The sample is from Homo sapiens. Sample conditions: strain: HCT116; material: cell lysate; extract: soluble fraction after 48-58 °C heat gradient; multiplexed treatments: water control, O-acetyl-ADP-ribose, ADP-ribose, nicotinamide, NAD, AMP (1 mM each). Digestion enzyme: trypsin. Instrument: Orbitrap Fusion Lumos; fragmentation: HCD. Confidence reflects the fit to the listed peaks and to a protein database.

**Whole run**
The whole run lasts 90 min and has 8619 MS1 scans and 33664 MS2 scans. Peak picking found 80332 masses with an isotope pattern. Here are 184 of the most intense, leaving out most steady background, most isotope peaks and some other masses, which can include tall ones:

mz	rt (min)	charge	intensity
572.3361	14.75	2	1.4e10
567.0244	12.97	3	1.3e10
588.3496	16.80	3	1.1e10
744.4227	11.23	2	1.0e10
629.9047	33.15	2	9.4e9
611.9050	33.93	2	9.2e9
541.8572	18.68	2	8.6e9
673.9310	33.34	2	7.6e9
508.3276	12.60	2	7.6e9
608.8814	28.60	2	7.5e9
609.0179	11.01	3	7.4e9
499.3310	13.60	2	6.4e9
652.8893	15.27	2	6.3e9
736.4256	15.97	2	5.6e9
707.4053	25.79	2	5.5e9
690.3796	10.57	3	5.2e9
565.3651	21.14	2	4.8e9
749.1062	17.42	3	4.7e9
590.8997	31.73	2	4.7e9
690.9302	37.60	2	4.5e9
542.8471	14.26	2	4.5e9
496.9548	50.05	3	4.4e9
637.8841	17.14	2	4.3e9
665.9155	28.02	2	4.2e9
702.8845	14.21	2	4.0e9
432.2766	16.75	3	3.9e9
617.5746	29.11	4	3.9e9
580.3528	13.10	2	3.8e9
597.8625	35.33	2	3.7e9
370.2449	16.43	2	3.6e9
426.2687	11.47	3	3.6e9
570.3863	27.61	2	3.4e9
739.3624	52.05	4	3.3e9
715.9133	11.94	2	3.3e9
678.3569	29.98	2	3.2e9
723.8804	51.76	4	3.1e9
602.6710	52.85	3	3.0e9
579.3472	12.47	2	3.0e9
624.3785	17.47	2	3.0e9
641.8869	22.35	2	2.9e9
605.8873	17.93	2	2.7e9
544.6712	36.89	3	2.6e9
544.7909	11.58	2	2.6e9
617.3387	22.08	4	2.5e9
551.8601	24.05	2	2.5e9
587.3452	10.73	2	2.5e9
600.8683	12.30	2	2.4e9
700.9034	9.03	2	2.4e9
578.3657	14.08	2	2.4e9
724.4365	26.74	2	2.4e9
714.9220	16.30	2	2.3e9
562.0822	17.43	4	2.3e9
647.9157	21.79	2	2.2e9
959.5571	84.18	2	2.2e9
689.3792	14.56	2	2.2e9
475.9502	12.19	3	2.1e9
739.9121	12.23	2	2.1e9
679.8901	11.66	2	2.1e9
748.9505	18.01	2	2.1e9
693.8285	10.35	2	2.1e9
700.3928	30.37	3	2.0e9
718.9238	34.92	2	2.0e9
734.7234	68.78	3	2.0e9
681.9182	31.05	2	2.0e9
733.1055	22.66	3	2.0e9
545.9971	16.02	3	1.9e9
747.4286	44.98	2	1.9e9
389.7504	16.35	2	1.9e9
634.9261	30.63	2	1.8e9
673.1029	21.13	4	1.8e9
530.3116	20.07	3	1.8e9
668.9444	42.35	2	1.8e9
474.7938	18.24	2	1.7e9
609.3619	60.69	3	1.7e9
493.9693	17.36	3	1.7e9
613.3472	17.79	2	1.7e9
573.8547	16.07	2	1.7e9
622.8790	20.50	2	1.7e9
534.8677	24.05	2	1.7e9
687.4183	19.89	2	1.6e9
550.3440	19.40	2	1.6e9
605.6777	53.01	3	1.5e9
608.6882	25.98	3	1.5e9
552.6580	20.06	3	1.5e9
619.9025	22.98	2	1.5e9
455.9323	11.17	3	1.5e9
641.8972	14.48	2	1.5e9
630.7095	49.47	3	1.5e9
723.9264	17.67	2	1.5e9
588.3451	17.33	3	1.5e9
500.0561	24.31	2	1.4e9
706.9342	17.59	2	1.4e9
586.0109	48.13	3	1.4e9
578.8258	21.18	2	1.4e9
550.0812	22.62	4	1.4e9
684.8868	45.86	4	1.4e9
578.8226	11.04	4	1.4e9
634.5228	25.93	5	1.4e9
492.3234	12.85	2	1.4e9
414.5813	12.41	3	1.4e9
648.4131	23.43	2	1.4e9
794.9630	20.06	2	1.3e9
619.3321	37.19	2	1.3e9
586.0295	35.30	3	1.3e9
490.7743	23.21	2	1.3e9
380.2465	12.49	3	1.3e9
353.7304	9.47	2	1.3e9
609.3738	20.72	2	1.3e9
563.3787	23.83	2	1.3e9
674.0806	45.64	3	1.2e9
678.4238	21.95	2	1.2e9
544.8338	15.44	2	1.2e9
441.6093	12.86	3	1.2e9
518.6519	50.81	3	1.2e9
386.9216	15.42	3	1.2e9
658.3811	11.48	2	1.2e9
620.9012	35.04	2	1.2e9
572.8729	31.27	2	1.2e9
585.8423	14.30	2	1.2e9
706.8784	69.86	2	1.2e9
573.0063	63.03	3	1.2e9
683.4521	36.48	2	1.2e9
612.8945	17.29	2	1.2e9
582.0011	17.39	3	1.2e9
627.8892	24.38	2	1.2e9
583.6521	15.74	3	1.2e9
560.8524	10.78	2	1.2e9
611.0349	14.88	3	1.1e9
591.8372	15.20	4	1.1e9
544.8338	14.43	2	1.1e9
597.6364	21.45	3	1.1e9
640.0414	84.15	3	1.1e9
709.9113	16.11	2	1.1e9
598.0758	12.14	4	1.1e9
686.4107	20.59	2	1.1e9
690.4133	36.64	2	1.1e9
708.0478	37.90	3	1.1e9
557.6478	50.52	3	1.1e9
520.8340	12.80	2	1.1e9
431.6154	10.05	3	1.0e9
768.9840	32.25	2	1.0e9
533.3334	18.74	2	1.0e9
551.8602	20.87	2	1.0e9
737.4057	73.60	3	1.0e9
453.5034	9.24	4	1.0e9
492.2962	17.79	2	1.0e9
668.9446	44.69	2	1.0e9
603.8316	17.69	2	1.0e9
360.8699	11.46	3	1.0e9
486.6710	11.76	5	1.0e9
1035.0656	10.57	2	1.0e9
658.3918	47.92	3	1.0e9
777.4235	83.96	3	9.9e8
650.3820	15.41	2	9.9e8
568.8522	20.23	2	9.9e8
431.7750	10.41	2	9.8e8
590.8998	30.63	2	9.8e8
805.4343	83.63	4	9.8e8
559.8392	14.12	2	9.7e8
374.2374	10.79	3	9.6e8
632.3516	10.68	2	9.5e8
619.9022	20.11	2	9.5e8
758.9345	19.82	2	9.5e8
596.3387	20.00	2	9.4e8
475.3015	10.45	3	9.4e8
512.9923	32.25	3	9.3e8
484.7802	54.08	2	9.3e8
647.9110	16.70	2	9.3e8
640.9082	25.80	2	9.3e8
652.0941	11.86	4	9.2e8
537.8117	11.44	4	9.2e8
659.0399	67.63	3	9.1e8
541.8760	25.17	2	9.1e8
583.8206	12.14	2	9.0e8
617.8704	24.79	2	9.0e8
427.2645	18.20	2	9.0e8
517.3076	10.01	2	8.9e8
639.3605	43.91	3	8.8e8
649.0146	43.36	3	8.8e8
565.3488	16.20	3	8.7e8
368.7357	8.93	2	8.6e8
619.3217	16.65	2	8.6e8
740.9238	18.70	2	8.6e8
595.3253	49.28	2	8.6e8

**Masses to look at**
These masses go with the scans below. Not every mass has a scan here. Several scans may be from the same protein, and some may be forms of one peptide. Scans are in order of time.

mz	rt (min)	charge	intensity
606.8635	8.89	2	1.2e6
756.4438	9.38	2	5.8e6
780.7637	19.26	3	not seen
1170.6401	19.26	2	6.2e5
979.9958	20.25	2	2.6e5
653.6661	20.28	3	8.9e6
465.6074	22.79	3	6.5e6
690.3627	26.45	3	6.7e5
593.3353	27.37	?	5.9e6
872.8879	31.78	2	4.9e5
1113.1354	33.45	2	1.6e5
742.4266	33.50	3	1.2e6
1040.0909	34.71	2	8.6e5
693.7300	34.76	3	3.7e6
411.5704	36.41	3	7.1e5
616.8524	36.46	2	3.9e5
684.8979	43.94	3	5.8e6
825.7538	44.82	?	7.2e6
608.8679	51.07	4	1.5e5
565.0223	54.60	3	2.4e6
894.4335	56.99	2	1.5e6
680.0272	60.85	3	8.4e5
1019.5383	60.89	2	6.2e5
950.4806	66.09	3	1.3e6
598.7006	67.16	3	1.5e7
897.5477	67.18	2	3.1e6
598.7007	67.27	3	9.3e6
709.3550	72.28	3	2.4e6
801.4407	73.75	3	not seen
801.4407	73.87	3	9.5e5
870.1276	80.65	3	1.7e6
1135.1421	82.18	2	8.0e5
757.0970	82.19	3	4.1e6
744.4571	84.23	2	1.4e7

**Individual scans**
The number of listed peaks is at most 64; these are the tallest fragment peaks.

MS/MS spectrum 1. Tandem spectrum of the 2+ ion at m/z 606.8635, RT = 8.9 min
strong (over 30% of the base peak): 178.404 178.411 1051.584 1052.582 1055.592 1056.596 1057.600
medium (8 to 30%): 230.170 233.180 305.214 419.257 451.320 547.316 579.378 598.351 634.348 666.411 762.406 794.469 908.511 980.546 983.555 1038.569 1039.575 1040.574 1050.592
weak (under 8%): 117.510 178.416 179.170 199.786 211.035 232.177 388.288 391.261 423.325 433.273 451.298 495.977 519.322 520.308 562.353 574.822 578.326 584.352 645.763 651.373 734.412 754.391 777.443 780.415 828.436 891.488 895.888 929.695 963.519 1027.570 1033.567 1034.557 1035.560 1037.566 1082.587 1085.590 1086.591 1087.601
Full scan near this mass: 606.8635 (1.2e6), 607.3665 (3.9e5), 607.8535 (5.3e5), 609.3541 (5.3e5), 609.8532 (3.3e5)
Top hit: [TMTpro]-GGQSAGK[TMTpro] [85%]
Interpreted peaks: y1 at 451.320 | y3 at 579.378 | y4 at 666.411 | y5 at 794.469 | b2 at 419.257 | b3 at 547.316 | b4 at 634.348 | b6 at 762.406 | y3-NH3 at 562.353 | y5-NH3 at 777.443 | a2 at 391.261 | a3 at 519.322 | a6 at 734.412 | prec-NH3++ at 598.351 | tag ion at 305.214

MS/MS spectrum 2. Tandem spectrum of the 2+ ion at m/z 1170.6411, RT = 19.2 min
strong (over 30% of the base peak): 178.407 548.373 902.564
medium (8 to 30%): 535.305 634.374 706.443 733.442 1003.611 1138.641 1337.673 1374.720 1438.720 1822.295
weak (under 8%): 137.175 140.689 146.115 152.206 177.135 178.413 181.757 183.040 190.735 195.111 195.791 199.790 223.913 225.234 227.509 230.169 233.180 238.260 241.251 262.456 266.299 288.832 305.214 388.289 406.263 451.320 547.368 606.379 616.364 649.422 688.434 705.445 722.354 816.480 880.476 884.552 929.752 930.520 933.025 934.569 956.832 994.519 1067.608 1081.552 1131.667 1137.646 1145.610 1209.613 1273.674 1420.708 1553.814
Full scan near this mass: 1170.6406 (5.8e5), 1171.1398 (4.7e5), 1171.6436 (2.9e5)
Top hit: [TMTpro]-TEVVM[Oxidation]NSQQTPVGTPK[TMTpro] [99%]
Interpreted peaks: y1 at 451.320 | y2 at 548.373 | y3 at 649.422 | y4 at 706.443 | y6 at 902.564 | y7 at 1003.611 | y8 at 1131.667 | b1 at 406.263 | b2 at 535.305 | b3 at 634.374 | b4 at 733.442 | b5 at 880.476 | b6 at 994.519 | b7 at 1081.552 | b8 at 1209.613 | b9 at 1337.673 | b10 at 1438.720 | y4-H2O at 688.434 | y6-H2O at 884.552 | b3-H2O at 616.364 | b5-CH4SO at 816.480 | b6-CH4SO at 930.520 | b8-CH4SO at 1145.610 | b9-CH4SO at 1273.674 | b10-CH4SO at 1374.720 | b10-H2O at 1420.708 | a3 at 606.379 | a4 at 705.445 | prec-CH4SO++ at 1138.641 | tag ion at 305.214

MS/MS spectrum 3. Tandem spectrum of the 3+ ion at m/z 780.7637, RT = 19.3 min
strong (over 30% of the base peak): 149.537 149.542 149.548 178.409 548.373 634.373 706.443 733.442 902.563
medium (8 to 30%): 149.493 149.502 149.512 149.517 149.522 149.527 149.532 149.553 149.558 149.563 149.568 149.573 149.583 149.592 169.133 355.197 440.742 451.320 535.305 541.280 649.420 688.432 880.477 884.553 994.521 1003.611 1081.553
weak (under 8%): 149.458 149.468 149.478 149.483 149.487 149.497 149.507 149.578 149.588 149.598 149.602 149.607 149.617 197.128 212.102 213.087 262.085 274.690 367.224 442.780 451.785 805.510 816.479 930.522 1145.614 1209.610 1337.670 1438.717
The same neutral mass as scan 2, in a different charge state and at about the same time. Shared peaks include scan 2's b9, b10, y1, y2, y3, y4, y6 and y7.
Top hit: [TMTpro]-TEVVM[Oxidation]NSQQTPVGTPK[TMTpro] [99%]
Interpreted peaks: y1 at 451.320 | y2 at 548.373 | y2++ at 274.690 | y3 at 649.420 | y4 at 706.443 | y5 at 805.510 | y6 at 902.563 | y6++ at 451.785 | y7 at 1003.611 | b2 at 535.305 | b3 at 634.373 | b4 at 733.442 | b5 at 880.477 | b6 at 994.521 | b7 at 1081.553 | b8 at 1209.610 | b9 at 1337.670 | b10 at 1438.717 | y4-H2O at 688.432 | y6-H2O at 884.553 | y6-H2O++ at 442.780 | b5-CH4SO at 816.479 | b6-CH4SO at 930.522 | b8-CH4SO at 1145.614 | internal-PV-CO at 169.133 | internal-PV at 197.128 | internal-M[Oxidation]N at 262.085 | internal-TPVG at 355.197

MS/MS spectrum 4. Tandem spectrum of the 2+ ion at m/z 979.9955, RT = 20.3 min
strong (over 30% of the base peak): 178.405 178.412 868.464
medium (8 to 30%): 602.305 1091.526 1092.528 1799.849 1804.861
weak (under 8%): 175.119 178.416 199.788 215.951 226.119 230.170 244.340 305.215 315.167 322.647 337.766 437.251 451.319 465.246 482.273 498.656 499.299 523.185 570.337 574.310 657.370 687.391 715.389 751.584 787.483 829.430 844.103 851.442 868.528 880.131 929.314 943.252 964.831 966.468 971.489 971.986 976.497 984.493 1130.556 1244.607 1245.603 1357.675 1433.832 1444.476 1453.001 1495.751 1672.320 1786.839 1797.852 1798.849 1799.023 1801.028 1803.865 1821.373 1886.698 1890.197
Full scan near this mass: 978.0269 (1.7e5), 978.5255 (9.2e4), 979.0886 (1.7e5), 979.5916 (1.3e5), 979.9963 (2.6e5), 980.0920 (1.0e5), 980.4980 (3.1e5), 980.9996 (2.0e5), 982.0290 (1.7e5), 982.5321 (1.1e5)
Top hit: [TMTpro]-C[Carbamidomethyl]HLNFDPNSAPGVAR [99%]
Interpreted peaks: y1 at 175.119 | y5 at 499.299 | y6 at 570.337 | y7 at 657.370 | y9 at 868.464 | y11 at 1130.556 | y12 at 1244.607 | y13 at 1357.675 | b1 at 465.246 | b2 at 602.305 | b3 at 715.389 | b4 at 829.430 | b5 at 976.497 | b6 at 1091.526 | y5-NH3 at 482.273 | y9-NH3 at 851.442 | y10-NH3 at 966.468 | a1 at 437.251 | a2 at 574.310 | a3 at 687.391 | prec-NH3++ at 971.489 | internal-APG at 226.119 | tag ion at 305.215 | prec-NH3++ M+1 at 971.986 | b6 M+1 at 1092.528 | y12 M+1 at 1245.603

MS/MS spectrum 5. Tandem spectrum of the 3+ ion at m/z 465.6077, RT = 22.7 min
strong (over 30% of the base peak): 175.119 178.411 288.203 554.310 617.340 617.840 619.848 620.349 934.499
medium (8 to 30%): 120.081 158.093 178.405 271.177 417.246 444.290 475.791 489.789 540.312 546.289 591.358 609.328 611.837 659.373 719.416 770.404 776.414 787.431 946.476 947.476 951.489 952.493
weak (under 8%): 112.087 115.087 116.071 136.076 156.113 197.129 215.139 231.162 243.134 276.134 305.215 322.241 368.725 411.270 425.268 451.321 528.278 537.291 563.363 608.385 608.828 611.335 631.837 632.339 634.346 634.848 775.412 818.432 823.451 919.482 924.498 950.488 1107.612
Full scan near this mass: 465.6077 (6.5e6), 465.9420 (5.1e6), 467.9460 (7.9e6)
Top hit: [TMTpro]-RFQLEELR [99%]
Interpreted peaks: y1 at 175.119 | y2 at 288.203 | y3 at 417.246 | y4 at 546.289 | y5 at 659.373 | y6 at 787.431 | y7 at 934.499 | b1++ at 231.162 | b2 at 608.385 | b3++ at 368.725 | b4++ at 425.268 | b5++ at 489.789 | b6 at 1107.612 | b6++ at 554.310 | y1-NH3 at 158.093 | y2-NH3 at 271.177 | y4-H2O at 528.278 | y6-NH3 at 770.404 | b2-NH3 at 591.358 | b3-NH3 at 719.416 | internal-LE-CO at 215.139 | internal-LE at 243.134 | internal-FQ at 276.134 | R-NH3 immonium at 112.087 | F immonium at 120.081 | tag ion at 305.215

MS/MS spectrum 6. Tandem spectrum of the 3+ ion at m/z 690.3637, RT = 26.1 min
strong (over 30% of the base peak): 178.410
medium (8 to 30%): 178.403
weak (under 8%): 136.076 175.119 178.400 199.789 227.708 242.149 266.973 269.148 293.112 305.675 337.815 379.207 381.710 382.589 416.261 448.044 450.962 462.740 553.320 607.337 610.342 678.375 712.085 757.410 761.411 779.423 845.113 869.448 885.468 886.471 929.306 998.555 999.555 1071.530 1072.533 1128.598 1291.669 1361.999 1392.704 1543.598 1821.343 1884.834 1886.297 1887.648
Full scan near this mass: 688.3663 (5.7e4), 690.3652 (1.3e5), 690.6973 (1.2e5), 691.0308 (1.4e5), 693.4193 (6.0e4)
Top hit: [TMTpro]-SSQATYEIQFGHLQR [99%]
Interpreted peaks: y1 at 175.119 | y3 at 416.261 | y4 at 553.320 | y5 at 610.342 | y5++ at 305.675 | y6 at 757.410 | y6++ at 379.207 | y7 at 885.468 | y8 at 998.555 | b3 at 607.337 | b4 at 678.375 | b5 at 779.423 | b7 at 1071.530 | b5-H2O at 761.411 | Y immonium at 136.076 | y7 M+1 at 886.471

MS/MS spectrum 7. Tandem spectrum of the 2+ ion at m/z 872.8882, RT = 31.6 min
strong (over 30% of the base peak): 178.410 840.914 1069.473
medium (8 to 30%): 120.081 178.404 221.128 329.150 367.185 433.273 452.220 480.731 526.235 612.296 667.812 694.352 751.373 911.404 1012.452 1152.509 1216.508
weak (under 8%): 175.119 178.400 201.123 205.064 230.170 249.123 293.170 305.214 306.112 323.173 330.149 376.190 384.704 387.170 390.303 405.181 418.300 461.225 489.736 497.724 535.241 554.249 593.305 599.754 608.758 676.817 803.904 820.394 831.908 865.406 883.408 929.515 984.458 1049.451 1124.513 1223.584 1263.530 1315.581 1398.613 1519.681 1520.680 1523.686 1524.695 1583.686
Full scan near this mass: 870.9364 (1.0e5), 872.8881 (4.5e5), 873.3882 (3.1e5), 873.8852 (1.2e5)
Top hit: [TMTpro]-QC[Carbamidomethyl]TGC[Carbamidomethyl]TGM[Oxidation]VTFY [99%]
Interpreted peaks: y2 at 329.150 | b1 at 433.273 | b2 at 593.305 | b3 at 694.352 | b4 at 751.373 | b5 at 911.404 | b6 at 1012.452 | b7 at 1069.473 | b8 at 1216.508 | b9 at 1315.581 | b8-CH4SO at 1152.509 | b10-H2O at 1398.613 | a5 at 883.408 | a6 at 984.458 | internal-TGM[Oxidation] at 306.112 | internal-TGM[Oxidation]V at 405.181 | F immonium at 120.081 | tag ion at 305.214

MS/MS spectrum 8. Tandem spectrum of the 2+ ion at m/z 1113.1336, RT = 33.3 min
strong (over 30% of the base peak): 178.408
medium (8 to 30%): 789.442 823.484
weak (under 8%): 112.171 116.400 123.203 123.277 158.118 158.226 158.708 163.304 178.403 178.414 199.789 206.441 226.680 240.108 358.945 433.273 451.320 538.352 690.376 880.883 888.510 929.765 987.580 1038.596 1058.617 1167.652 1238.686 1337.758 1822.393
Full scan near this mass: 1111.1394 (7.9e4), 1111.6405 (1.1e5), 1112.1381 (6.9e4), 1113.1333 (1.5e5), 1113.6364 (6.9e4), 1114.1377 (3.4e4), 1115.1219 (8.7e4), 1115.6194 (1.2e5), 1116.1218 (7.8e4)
Top hit: [TMTpro]-QQEVVVAGSSLPTSSK[TMTpro] [99%]
Interpreted peaks: y1 at 451.320 | y2 at 538.352 | y5 at 823.484 | y9 at 1167.652 | y10 at 1238.686 | y11 at 1337.758 | b1 at 433.273 | b3 at 690.376 | b4 at 789.442 | b5 at 888.510 | b6 at 987.580 | b7 at 1058.617

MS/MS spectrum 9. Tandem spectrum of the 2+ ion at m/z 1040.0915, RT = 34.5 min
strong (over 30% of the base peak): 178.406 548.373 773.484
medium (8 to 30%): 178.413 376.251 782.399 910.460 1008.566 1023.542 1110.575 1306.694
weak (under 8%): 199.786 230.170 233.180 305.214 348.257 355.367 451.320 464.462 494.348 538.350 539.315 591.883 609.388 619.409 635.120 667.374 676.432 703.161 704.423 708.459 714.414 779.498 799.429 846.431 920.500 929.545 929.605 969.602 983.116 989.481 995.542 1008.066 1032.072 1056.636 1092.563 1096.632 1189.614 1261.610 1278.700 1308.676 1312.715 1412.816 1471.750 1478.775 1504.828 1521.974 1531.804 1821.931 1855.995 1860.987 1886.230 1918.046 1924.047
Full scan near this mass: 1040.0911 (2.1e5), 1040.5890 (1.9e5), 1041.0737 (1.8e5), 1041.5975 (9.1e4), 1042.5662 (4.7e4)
Top hit: [TMTpro]-AYQDQISPVPGAPK[TMTpro] [99%]
Interpreted peaks: y1 at 451.320 | y2 at 548.373 | y3 at 619.409 | y4 at 676.432 | y5 at 773.484 | y7 at 969.602 | y8 at 1056.636 | y11 at 1412.816 | b1 at 376.251 | b2 at 539.315 | b3 at 667.374 | b4 at 782.399 | b5 at 910.460 | b6 at 1023.542 | b7 at 1110.575 | b9 at 1306.694 | b12 at 1531.804 | b7-H2O at 1092.563 | b8-H2O at 1189.614 | a1 at 348.257 | a6 at 995.542 | a9 at 1278.700 | tag ion at 305.214

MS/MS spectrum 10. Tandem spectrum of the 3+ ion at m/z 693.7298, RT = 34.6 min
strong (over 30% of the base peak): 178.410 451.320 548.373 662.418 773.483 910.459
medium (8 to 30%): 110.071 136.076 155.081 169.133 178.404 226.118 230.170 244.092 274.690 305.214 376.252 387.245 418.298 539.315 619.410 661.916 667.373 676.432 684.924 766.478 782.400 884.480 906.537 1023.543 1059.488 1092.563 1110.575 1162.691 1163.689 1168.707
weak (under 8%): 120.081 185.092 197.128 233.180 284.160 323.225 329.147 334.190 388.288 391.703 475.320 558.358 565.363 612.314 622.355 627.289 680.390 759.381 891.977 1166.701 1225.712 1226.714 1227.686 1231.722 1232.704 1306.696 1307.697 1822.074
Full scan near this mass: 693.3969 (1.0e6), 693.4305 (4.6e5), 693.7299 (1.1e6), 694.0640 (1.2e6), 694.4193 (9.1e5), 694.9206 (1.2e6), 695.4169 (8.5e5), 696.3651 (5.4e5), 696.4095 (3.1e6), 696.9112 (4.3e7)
The same neutral mass as scan 9, in a different charge state and at about the same time. The peaks in common include scan 9's b6, b7, b9, y1, y2, y3, y4 and y5.
Top hit: [TMTpro]-AYQDQISPVPGAPK[TMTpro] [99%]
Interpreted peaks: y1 at 451.320 | y2 at 548.373 | y2++ at 274.690 | y3 at 619.410 | y4 at 676.432 | y5 at 773.483 | y5++ at 387.245 | b1 at 376.252 | b2 at 539.315 | b3 at 667.373 | b4 at 782.400 | b5 at 910.459 | b6 at 1023.543 | b7 at 1110.575 | b9 at 1306.696 | b7-H2O at 1092.563 | internal-PG at 155.081 | internal-PV-CO at 169.133 | internal-SP at 185.092 | internal-PV at 197.128 | internal-PGA at 226.118 | internal-QD at 244.092 | internal-SPV at 284.160 | Y immonium at 136.076 | tag ion at 305.214 | b9 M+1 at 1307.697

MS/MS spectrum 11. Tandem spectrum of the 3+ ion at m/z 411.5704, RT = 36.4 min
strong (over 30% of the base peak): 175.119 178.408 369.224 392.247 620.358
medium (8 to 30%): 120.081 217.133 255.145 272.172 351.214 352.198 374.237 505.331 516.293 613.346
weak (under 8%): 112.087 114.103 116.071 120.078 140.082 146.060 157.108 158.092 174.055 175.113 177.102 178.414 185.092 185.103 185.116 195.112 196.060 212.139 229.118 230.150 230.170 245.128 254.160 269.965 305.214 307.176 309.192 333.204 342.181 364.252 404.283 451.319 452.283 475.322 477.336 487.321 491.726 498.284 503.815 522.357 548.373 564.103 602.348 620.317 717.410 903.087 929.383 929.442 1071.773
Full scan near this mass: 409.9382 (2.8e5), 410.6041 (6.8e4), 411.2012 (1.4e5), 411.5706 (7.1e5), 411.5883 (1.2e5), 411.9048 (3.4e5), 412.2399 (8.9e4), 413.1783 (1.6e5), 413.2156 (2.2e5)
Top hit: [TMTpro]-SLDPFPPR [99%]
Interpreted peaks: y1 at 175.119 | y2 at 272.172 | y3 at 369.224 | y3++ at 185.116 | y4 at 516.293 | y5 at 613.346 | y5++ at 307.176 | b1 at 392.247 | b2 at 505.331 | b3 at 620.358 | b4 at 717.410 | y1-H2O at 157.108 | y1-NH3 at 158.092 | y2-H2O at 254.160 | y2-NH3 at 255.145 | y3-H2O at 351.214 | y3-NH3 at 352.198 | y4-H2O at 498.284 | b2-H2O at 487.321 | b3-H2O at 602.348 | a1 at 364.252 | a2 at 477.336 | internal-PP at 195.112 | internal-PF-CO at 217.133 | internal-LD at 229.118 | internal-PF at 245.128 | internal-PFP at 342.181 | R-NH3 immonium at 112.087 | F immonium at 120.081 | tag ion at 305.214

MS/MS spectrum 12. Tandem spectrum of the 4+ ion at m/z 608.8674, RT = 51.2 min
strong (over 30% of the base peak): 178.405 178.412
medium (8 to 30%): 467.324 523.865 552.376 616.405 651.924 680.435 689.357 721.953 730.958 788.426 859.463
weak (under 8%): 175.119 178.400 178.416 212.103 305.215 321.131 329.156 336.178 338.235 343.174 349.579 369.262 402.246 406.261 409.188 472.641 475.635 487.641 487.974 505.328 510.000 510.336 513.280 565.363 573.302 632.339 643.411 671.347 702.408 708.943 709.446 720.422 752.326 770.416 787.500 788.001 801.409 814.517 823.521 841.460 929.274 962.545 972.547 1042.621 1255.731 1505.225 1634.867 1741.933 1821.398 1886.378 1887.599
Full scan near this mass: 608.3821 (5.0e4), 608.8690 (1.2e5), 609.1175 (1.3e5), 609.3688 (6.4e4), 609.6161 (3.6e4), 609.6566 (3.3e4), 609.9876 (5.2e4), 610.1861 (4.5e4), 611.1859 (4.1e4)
Top hit: [TMTpro]-K[TMTpro]PVLGQAGTLAVGTEGGLR [99%]
Interpreted peaks: y1 at 175.119 | y4 at 402.246 | y6 at 632.339 | y7 at 689.357 | y8 at 788.426 | y9 at 859.463 | y10 at 972.547 | b1++ at 369.262 | b3++ at 467.324 | b4++ at 523.865 | b5++ at 552.376 | b6++ at 616.405 | b7++ at 651.924 | b8++ at 680.435 | b9++ at 730.958 | b10++ at 787.500 | y5-H2O at 513.280 | y7-H2O at 671.347 | y7-H2O++ at 336.178 | y8-H2O at 770.416 | y9-H2O at 841.460 | b7-NH3++ at 643.411 | b9-H2O++ at 721.953 | tag ion at 305.215 | b10++ M+1 at 788.001

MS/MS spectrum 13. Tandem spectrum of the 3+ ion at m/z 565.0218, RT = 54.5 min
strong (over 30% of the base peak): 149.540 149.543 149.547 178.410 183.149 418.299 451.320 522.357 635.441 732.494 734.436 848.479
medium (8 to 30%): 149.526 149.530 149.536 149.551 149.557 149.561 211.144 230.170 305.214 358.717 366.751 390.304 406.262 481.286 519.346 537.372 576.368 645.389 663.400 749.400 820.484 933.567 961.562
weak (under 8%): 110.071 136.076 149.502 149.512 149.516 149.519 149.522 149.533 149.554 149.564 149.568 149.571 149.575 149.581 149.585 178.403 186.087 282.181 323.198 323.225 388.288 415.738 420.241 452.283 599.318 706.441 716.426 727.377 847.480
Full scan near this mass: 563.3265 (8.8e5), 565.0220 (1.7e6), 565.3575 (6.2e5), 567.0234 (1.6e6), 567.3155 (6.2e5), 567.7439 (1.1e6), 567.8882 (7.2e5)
Top hit: [TMTpro]-TLGSANLPLAK[TMTpro] [99%]
Interpreted peaks: y1 at 451.320 | y2 at 522.357 | y3 at 635.441 | y4 at 732.494 | y4++ at 366.751 | b1 at 406.262 | b2 at 519.346 | b3 at 576.368 | b4 at 663.400 | b5 at 734.436 | b6 at 848.479 | b7 at 961.562 | b4-H2O at 645.389 | b5-H2O at 716.426 | a5 at 706.441 | a6 at 820.484 | a7 at 933.567 | internal-LP-CO at 183.149 | internal-AN at 186.087 | internal-LP at 211.144 | internal-PLA at 282.181 | tag ion at 305.214

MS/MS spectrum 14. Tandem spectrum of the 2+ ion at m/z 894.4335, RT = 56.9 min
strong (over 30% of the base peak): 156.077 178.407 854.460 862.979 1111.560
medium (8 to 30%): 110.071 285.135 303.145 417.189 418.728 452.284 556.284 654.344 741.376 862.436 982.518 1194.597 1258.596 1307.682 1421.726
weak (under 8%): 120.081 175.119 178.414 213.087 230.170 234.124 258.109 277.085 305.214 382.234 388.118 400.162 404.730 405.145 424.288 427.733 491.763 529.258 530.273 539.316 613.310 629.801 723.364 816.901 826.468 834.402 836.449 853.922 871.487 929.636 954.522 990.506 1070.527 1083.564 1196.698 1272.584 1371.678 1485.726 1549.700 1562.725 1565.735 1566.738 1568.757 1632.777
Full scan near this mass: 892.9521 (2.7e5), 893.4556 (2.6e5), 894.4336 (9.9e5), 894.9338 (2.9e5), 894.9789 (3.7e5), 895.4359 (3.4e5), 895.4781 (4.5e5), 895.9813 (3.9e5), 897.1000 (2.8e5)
Top hit: [TMTpro]-FSDSLQEM[Oxidation]INFH [99%]
Interpreted peaks: y1 at 156.077 | y2 at 303.145 | y3 at 417.189 | y4 at 530.273 | b1 at 452.284 | b2 at 539.316 | b3 at 654.344 | b4 at 741.376 | b5 at 854.460 | b6 at 982.518 | b7 at 1111.560 | b8 at 1258.596 | b9 at 1371.678 | b10 at 1485.726 | y2-H2O at 285.135 | y3-NH3 at 400.162 | y5-CH4SO at 613.310 | y9-CH4SO at 1070.527 | y11-CH4SO at 1272.584 | b4-H2O at 723.364 | b5-H2O at 836.449 | b8-CH4SO at 1194.597 | b9-CH4SO at 1307.682 | b10-CH4SO at 1421.726 | a1 at 424.288 | a5 at 826.468 | a6 at 954.522 | a7 at 1083.564 | prec-CH4SO++ at 862.436 | internal-QE at 258.109 | internal-EM[Oxidation] at 277.085 | internal-QEM[Oxidation] at 405.145 | H immonium at 110.071 | F immonium at 120.081 | tag ion at 305.214

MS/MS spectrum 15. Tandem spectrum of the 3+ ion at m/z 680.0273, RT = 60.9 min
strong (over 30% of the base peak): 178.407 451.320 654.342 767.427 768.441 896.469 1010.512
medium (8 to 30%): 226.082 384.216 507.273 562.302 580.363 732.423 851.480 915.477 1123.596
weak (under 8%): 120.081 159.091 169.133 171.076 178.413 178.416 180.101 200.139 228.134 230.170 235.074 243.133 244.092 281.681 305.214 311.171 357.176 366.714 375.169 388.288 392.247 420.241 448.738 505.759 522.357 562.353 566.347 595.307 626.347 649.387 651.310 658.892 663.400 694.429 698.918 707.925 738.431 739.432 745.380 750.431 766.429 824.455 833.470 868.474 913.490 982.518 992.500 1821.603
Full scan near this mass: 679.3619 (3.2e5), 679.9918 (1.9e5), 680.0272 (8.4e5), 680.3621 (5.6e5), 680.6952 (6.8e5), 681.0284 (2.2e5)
Top hit: [TMTpro]-SDFLENLM[Oxidation]STEK[TMTpro] [99%]
Interpreted peaks: y1 at 451.320 | y2 at 580.363 | y4 at 768.441 | y5 at 915.477 | b1 at 392.247 | b2 at 507.273 | b3 at 654.342 | b4 at 767.427 | b5 at 896.469 | b6 at 1010.512 | b7 at 1123.596 | y2-H2O at 562.353 | y2-H2O++ at 281.681 | y3-H2O at 663.400 | y4-H2O at 750.431 | y5-CH4SO at 851.480 | b6-H2O at 992.500 | a3 at 626.347 | a4 at 739.432 | a5 at 868.474 | a6 at 982.518 | internal-NL-CO at 200.139 | internal-EN-H2O at 226.082 | internal-NL at 228.134 | internal-M[Oxidation]S at 235.074 | internal-LE at 243.133 | internal-EN at 244.092 | internal-LEN at 357.176 | internal-NLM[Oxidation] at 375.169 | F immonium at 120.081 | tag ion at 305.214

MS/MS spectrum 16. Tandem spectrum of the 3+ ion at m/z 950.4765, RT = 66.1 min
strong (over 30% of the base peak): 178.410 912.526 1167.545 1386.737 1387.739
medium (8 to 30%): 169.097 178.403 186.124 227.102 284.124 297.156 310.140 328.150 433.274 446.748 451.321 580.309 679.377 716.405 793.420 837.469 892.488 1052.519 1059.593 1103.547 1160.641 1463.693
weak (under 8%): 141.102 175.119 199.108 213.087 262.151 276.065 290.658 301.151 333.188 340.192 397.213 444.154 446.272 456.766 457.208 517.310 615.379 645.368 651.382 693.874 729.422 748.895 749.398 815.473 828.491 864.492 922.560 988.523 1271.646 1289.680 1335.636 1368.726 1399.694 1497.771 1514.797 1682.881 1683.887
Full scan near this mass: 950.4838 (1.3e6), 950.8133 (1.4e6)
Top hit: [TMTpro]-QM[Oxidation]VNVC[Carbamidomethyl]DPAQPETFPVAQALASR [99%]
Interpreted peaks: y1 at 175.119 | y2 at 262.151 | y3 at 333.188 | y4 at 446.272 | y5 at 517.310 | y6 at 645.368 | y7 at 716.405 | y8 at 815.473 | y9 at 912.526 | y9++ at 456.766 | y10 at 1059.593 | y11 at 1160.641 | y12 at 1289.680 | y13 at 1386.737 | y13++ at 693.874 | y14 at 1514.797 | y16 at 1682.881 | b1 at 433.274 | b2 at 580.309 | b3 at 679.377 | b4 at 793.420 | b5 at 892.488 | b6 at 1052.519 | b7 at 1167.545 | b9 at 1335.636 | b10 at 1463.693 | y13-H2O at 1368.726 | y14-NH3 at 1497.771 | y14-H2O++ at 748.895 | b3-CH4SO at 615.379 | b4-CH4SO at 729.422 | b5-CH4SO at 828.491 | b6-CH4SO at 988.523 | b7-CH4SO at 1103.547 | b10-CH4SO at 1399.694 | a3 at 651.382 | a5 at 864.492 | internal-PA-CO at 141.102 | internal-PA at 169.097 | internal-PE-CO at 199.108 | internal-DP at 213.087 | internal-PE at 227.102 | internal-C[Carbamidomethyl]D at 276.065 | internal-DPA at 284.124 | internal-PAQ at 297.156 | internal-PET-H2O at 310.140 | internal-PET at 328.150 | internal-C[Carbamidomethyl]DPA at 444.154 | y14-H2O++ M+1 at 749.398 | y13 M+1 at 1387.739 | y16 M+1 at 1683.887

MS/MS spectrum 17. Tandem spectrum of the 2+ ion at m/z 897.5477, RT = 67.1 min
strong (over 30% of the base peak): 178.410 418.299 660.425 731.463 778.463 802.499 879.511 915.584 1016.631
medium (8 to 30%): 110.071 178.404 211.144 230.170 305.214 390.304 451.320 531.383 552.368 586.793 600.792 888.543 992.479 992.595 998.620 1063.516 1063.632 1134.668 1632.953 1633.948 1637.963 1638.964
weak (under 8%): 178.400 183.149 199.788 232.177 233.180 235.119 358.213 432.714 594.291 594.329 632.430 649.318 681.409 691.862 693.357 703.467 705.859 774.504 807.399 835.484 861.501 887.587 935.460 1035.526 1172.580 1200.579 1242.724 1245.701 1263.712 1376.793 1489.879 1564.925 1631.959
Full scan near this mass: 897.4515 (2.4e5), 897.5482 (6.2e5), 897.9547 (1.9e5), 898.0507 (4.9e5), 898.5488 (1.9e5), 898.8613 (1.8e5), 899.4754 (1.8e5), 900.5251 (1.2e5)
Top hit: [TMTpro]-LLEAAITPETK[TMTpro] [99%]
Interpreted peaks: y1 at 451.320 | y2 at 552.368 | y3 at 681.409 | y4 at 778.463 | y5 at 879.511 | y6 at 992.595 | y7 at 1063.632 | y8 at 1134.668 | y9 at 1263.712 | y10 at 1376.793 | b1 at 418.299 | b2 at 531.383 | b3 at 660.425 | b4 at 731.463 | b5 at 802.499 | b6 at 915.584 | b7 at 1016.631 | b9 at 1242.724 | y5-H2O at 861.501 | y9-H2O at 1245.701 | b7-H2O at 998.620 | a1 at 390.304 | a3 at 632.430 | a4 at 703.467 | a5 at 774.504 | a6 at 887.587 | prec-H2O++ at 888.543 | tag ion at 305.214

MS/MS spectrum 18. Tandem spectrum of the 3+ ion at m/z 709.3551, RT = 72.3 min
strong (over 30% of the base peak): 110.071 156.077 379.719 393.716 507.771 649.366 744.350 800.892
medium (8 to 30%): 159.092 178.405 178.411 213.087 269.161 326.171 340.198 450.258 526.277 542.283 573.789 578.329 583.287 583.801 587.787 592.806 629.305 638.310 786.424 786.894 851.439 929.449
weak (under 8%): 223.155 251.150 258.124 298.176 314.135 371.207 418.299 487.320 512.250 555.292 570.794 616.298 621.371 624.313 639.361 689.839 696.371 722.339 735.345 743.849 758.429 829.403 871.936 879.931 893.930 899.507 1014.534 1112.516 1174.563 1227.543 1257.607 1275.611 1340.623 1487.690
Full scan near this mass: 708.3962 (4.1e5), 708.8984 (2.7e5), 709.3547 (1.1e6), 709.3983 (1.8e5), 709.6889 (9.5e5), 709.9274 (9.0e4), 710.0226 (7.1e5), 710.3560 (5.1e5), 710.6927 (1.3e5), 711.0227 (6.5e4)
Top hit: [TMTpro]-LC[Carbamidomethyl]AHLDC[Carbamidomethyl]TPDIWALH [99%]
Interpreted peaks: y1 at 156.077 | y2 at 269.161 | y3 at 340.198 | y4 at 526.277 | y5 at 639.361 | y7 at 851.439 | y9 at 1112.516 | y10 at 1227.543 | y11 at 1340.623 | b1 at 418.299 | b2 at 578.329 | b3 at 649.366 | b4 at 786.424 | b4++ at 393.716 | b5 at 899.507 | b5++ at 450.258 | b6 at 1014.534 | b6++ at 507.771 | b7 at 1174.563 | b7++ at 587.787 | b8 at 1275.611 | b8++ at 638.310 | b10 at 1487.690 | b10++ at 744.350 | b11++ at 800.892 | b12++ at 893.930 | b13++ at 929.449 | y2-H2O at 251.150 | b8-H2O at 1257.607 | b8-H2O++ at 629.305 | b10-H2O++ at 735.345 | a3 at 621.371 | a4 at 758.429 | internal-PD at 213.087 | internal-WA at 258.124 | internal-TPD at 314.135 | internal-PDI at 326.171 | internal-IWA at 371.207 | internal-PDIW at 512.250 | internal-PDIWA at 583.287 | internal-PDIWAL at 696.371 | H immonium at 110.071 | W immonium at 159.092

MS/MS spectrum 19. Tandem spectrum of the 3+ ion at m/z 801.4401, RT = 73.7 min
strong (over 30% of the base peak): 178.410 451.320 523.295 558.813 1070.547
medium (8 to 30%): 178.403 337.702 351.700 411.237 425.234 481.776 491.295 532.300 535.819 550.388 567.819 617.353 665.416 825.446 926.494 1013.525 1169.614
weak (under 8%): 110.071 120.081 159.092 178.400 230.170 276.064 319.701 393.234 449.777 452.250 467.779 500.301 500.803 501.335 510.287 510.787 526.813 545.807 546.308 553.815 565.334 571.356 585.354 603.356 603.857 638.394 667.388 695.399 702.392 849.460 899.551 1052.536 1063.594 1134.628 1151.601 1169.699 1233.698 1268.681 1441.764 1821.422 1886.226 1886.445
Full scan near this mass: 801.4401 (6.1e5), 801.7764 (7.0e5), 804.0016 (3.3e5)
Top hit: [TMTpro]-M[Oxidation]LHFLTAVVGSTC[Carbamidomethyl]DVK[TMTpro] [99%]
Interpreted peaks: y1 at 451.320 | y2 at 550.388 | y3 at 665.416 | y4 at 825.446 | y5 at 926.494 | y6 at 1013.525 | y7 at 1070.547 | y8 at 1169.614 | y9 at 1268.681 | b1 at 452.250 | b2 at 565.334 | b3 at 702.392 | b3++ at 351.700 | b4 at 849.460 | b4++ at 425.234 | b5++ at 481.776 | b6 at 1063.594 | b6++ at 532.300 | b7 at 1134.628 | b7++ at 567.819 | b8 at 1233.698 | b8++ at 617.353 | b10++ at 695.399 | y7-H2O at 1052.536 | y8-H2O at 1151.601 | b2-CH4SO at 501.335 | b3-CH4SO at 638.394 | b6-H2O++ at 523.295 | b7-H2O++ at 558.813 | b8-CH4SO at 1169.699 | internal-C[Carbamidomethyl]D at 276.064 | H immonium at 110.071 | F immonium at 120.081

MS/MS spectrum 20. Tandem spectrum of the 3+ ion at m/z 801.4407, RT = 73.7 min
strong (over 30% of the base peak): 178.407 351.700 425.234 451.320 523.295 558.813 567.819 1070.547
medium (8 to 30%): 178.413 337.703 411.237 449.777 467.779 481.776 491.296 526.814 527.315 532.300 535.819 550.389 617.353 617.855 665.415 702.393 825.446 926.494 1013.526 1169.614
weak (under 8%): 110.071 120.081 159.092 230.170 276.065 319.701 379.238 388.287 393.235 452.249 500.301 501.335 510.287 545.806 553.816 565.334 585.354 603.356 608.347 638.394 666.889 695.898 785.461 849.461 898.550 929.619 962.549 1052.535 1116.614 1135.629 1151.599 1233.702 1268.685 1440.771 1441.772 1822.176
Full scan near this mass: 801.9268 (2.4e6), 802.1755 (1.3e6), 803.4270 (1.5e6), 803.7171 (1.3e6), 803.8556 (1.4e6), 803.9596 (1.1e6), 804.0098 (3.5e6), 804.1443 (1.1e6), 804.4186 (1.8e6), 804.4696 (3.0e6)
The same precursor as scan 19 and at about the same time. The peaks in common include that scan's y2, y3, y4, y5, y6, y7, y8 and y9.
Top hit: [TMTpro]-M[Oxidation]LHFLTAVVGSTC[Carbamidomethyl]DVK[TMTpro] [99%]
Interpreted peaks: y1 at 451.320 | y2 at 550.389 | y3 at 665.415 | y4 at 825.446 | y5 at 926.494 | y6 at 1013.526 | y7 at 1070.547 | y8 at 1169.614 | y9 at 1268.685 | y11 at 1440.771 | b1 at 452.249 | b2 at 565.334 | b3 at 702.393 | b3++ at 351.700 | b4 at 849.461 | b4++ at 425.234 | b5 at 962.549 | b5++ at 481.776 | b6++ at 532.300 | b7++ at 567.819 | b8 at 1233.702 | b8++ at 617.353 | b9++ at 666.889 | y7-H2O at 1052.535 | y8-H2O at 1151.599 | b2-CH4SO at 501.335 | b3-CH4SO at 638.394 | b4-CH4SO at 785.461 | b5-CH4SO at 898.550 | b6-H2O++ at 523.295 | b7-H2O at 1116.614 | b7-H2O++ at 558.813 | b8-H2O++ at 608.347 | internal-C[Carbamidomethyl]D at 276.065 | H immonium at 110.071 | F immonium at 120.081 | b8++ M+1 at 617.855 | y11 M+1 at 1441.772

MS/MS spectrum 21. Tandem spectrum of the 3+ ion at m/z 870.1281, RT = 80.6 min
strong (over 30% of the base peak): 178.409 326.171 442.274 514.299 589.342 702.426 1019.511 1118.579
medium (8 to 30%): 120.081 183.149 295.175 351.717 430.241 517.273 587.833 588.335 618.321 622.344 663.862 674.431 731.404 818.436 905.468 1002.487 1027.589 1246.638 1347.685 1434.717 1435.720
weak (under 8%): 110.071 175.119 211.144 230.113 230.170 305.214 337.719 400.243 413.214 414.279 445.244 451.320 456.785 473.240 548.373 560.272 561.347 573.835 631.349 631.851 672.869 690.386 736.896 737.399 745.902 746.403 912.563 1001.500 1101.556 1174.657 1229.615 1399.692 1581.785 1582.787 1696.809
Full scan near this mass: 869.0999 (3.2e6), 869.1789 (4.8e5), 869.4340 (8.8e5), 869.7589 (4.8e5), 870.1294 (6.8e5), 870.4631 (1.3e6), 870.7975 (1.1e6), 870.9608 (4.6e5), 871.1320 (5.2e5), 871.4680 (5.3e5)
Top hit: [TMTpro]-HFLPLDFSTQVNSSLTSPTGR [99%]
Interpreted peaks: y1 at 175.119 | y4 at 430.241 | y5 at 517.273 | y6 at 618.321 | y7 at 731.404 | y8 at 818.436 | y9 at 905.468 | y10 at 1019.511 | y11 at 1118.579 | y12 at 1246.638 | y13 at 1347.685 | y14 at 1434.717 | y15 at 1581.785 | y16 at 1696.809 | b1 at 442.274 | b2 at 589.342 | b2++ at 295.175 | b3 at 702.426 | b3++ at 351.717 | b4++ at 400.243 | b5 at 912.563 | b5++ at 456.785 | b6 at 1027.589 | b6++ at 514.299 | b7 at 1174.657 | b7++ at 587.833 | b8++ at 631.349 | b10++ at 745.902 | y4-NH3 at 413.214 | y10-H2O at 1001.500 | y10-NH3 at 1002.487 | y11-NH3 at 1101.556 | y12-NH3 at 1229.615 | b8-H2O++ at 622.344 | b9-H2O++ at 672.869 | b10-H2O++ at 736.896 | a1 at 414.279 | a2 at 561.347 | a3 at 674.431 | internal-LP-CO at 183.149 | internal-LP at 211.144 | internal-TQ at 230.113 | internal-PLD at 326.171 | internal-PLDF at 473.240 | internal-PLDFS at 560.272 | H immonium at 110.071 | F immonium at 120.081 | tag ion at 305.214 | b7++ M+1 at 588.335 | b8++ M+1 at 631.851 | b10-H2O++ M+1 at 737.399 | b10++ M+1 at 746.403 | y14 M+1 at 1435.720 | y15 M+1 at 1582.787

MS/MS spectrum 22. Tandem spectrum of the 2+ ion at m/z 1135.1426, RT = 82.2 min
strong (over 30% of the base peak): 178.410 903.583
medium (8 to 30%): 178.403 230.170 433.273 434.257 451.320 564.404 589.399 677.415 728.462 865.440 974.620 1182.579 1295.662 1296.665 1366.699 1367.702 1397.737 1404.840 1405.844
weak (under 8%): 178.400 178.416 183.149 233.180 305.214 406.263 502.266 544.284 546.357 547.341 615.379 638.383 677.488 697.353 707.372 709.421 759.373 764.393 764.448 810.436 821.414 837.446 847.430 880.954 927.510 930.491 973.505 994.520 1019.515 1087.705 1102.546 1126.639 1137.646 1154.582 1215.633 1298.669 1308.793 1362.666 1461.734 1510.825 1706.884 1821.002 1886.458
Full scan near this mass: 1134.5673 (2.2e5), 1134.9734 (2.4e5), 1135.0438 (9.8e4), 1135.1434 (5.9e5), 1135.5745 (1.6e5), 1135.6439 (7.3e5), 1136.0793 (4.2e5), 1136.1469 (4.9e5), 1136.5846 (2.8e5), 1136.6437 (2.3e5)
Top hit: [TMTpro]-ELC[Carbamidomethyl]GTPGYLAPEILK[TMTpro] [99%]
Interpreted peaks: y1 at 451.320 | y2 at 564.404 | y3 at 677.488 | y5 at 903.583 | y6 at 974.620 | y7 at 1087.705 | y10 at 1404.840 | b1 at 434.257 | b2 at 547.341 | b3 at 707.372 | b4 at 764.393 | b5 at 865.440 | b7 at 1019.515 | b8 at 1182.579 | b9 at 1295.662 | b10 at 1366.699 | b5-H2O at 847.430 | a1 at 406.263 | a5 at 837.446 | a8 at 1154.582 | internal-PGYLA at 502.266 | tag ion at 305.214 | b9 M+1 at 1296.665 | b10 M+1 at 1367.702 | y10 M+1 at 1405.844

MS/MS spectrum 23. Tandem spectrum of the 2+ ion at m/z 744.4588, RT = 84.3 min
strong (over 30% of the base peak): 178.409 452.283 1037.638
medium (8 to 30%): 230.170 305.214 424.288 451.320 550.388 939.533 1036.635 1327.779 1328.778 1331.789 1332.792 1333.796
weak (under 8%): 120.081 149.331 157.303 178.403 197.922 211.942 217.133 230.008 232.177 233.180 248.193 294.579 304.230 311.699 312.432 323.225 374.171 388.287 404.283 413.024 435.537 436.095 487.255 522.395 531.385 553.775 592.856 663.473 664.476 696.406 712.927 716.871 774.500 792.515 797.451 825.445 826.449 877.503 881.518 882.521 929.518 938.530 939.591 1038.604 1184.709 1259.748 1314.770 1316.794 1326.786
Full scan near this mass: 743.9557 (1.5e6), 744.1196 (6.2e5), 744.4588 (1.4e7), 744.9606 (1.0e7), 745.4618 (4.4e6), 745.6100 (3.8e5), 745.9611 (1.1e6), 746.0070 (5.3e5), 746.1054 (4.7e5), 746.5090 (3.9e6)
Top hit: [TMTpro]-FPFELVK[TMTpro] [75%] / [TMTpro]-FPFEIVK[TMTpro] [25%]
Interpreted peaks (first sequence): y1 at 451.320 | y2 at 550.388 | y3 at 663.473 | y4 at 792.515 | y5 at 939.591 | y6 at 1036.635 | b1 at 452.283 | b3 at 696.406 | b4 at 825.445 | b5 at 938.530 | y4-H2O at 774.500 | a1 at 424.288 | a4 at 797.451 | internal-PFE at 374.171 | internal-PFEL at 487.255 | F immonium at 120.081 | tag ion at 305.214

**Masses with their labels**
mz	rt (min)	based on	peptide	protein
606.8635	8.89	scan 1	[TMTpro]-GGQSAGK[TMTpro]	DNM2 (or a close relative)
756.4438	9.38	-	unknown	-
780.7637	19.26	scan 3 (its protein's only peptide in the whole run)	[TMTpro]-TEVVM[Oxidation]NSQQTPVGTPK[TMTpro]	PALM (rests on one peptide)
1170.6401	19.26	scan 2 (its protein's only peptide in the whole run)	[TMTpro]-TEVVM[Oxidation]NSQQTPVGTPK[TMTpro]	PALM (rests on one peptide)
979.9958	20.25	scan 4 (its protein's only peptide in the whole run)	[TMTpro]-C[Carbamidomethyl]HLNFDPNSAPGVAR	SOCS6 (rests on one peptide)
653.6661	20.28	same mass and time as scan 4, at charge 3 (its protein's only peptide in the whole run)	[TMTpro]-C[Carbamidomethyl]HLNFDPNSAPGVAR	SOCS6 (rests on one peptide)
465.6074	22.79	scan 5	[TMTpro]-RFQLEELR	ATXN2L
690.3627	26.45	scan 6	[TMTpro]-SSQATYEIQFGHLQR	MAN2C1
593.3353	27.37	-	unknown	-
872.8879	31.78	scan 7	[TMTpro]-QC[Carbamidomethyl]TGC[Carbamidomethyl]TGM[Oxidation]VTFY	CTH
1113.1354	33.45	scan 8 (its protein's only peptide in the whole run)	[TMTpro]-QQEVVVAGSSLPTSSK[TMTpro]	ACBD3 (rests on one peptide)
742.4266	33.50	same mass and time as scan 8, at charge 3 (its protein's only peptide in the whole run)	[TMTpro]-QQEVVVAGSSLPTSSK[TMTpro]	ACBD3 (rests on one peptide)
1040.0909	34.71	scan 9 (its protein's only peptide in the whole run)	[TMTpro]-AYQDQISPVPGAPK[TMTpro]	MRTFA (rests on one peptide)
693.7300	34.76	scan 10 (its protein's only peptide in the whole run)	[TMTpro]-AYQDQISPVPGAPK[TMTpro]	MRTFA (rests on one peptide)
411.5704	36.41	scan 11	[TMTpro]-SLDPFPPR	ATXN2L
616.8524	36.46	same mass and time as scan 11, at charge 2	[TMTpro]-SLDPFPPR	ATXN2L
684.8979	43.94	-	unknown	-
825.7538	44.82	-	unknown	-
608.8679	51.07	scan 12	[TMTpro]-K[TMTpro]PVLGQAGTLAVGTEGGLR	MAN2C1
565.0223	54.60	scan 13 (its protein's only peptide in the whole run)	[TMTpro]-TLGSANLPLAK[TMTpro]	ACE (rests on one peptide)
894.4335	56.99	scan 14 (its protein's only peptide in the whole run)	[TMTpro]-FSDSLQEM[Oxidation]INFH	ACAP2 (rests on one peptide)
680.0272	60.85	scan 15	[TMTpro]-SDFLENLM[Oxidation]STEK[TMTpro]	NUDT19
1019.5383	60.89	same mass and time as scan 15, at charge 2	[TMTpro]-SDFLENLM[Oxidation]STEK[TMTpro]	NUDT19
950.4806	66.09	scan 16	[TMTpro]-QM[Oxidation]VNVC[Carbamidomethyl]DPAQPETFPVAQALASR	MAN2C1
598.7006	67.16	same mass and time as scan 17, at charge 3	[TMTpro]-LLEAAITPETK[TMTpro]	CTH
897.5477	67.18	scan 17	[TMTpro]-LLEAAITPETK[TMTpro]	CTH
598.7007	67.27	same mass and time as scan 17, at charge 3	[TMTpro]-LLEAAITPETK[TMTpro]	CTH
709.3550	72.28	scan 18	[TMTpro]-LC[Carbamidomethyl]AHLDC[Carbamidomethyl]TPDIWALH	NUDT19
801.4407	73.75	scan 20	[TMTpro]-M[Oxidation]LHFLTAVVGSTC[Carbamidomethyl]DVK[TMTpro]	ATXN2L
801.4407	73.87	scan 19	[TMTpro]-M[Oxidation]LHFLTAVVGSTC[Carbamidomethyl]DVK[TMTpro]	ATXN2L
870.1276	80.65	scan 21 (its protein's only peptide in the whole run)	[TMTpro]-HFLPLDFSTQVNSSLTSPTGR	RXRA (rests on one peptide)
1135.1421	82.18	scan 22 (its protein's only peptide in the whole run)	[TMTpro]-ELC[Carbamidomethyl]GTPGYLAPEILK[TMTpro]	PHKG2 (rests on one peptide)
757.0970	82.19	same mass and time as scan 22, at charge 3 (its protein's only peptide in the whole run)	[TMTpro]-ELC[Carbamidomethyl]GTPGYLAPEILK[TMTpro]	PHKG2 (rests on one peptide)
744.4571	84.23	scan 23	[TMTpro]-FPFELVK[TMTpro] (I or L uncertain)	DNM2 (or a close relative)

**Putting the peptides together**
- Scans 1 and 23: 2 peptides of Dynamin-2 (DNM2, P50570). These scans cover residues 38-44 and 370-376 of its 870 residues. Each could also come from a close relative.
- Scans 5, 11, 19 and 20: 3 peptides of Ataxin-2-like protein (ATXN2L, Q8WWM7). These scans cover residues 123-138, 539-546 and 563-570 of its 1075 residues.
- Scans 6, 12 and 16: 3 peptides of Alpha-mannosidase 2C1 (MAN2C1, Q9NTJ4). These scans cover residues 218-240, 750-768 and 821-835 of its 1040 residues.
- Scans 7 and 17: 2 peptides of Cystathionine gamma-lyase (CTH, P32929). These scans cover residues 142-152 and 306-317 of its 405 residues.
- Scans 15 and 18: 2 peptides of Acyl-coenzyme A diphosphatase NUDT19 (NUDT19, A8MXV4). These scans cover residues 181-195 and 316-327 of its 375 residues.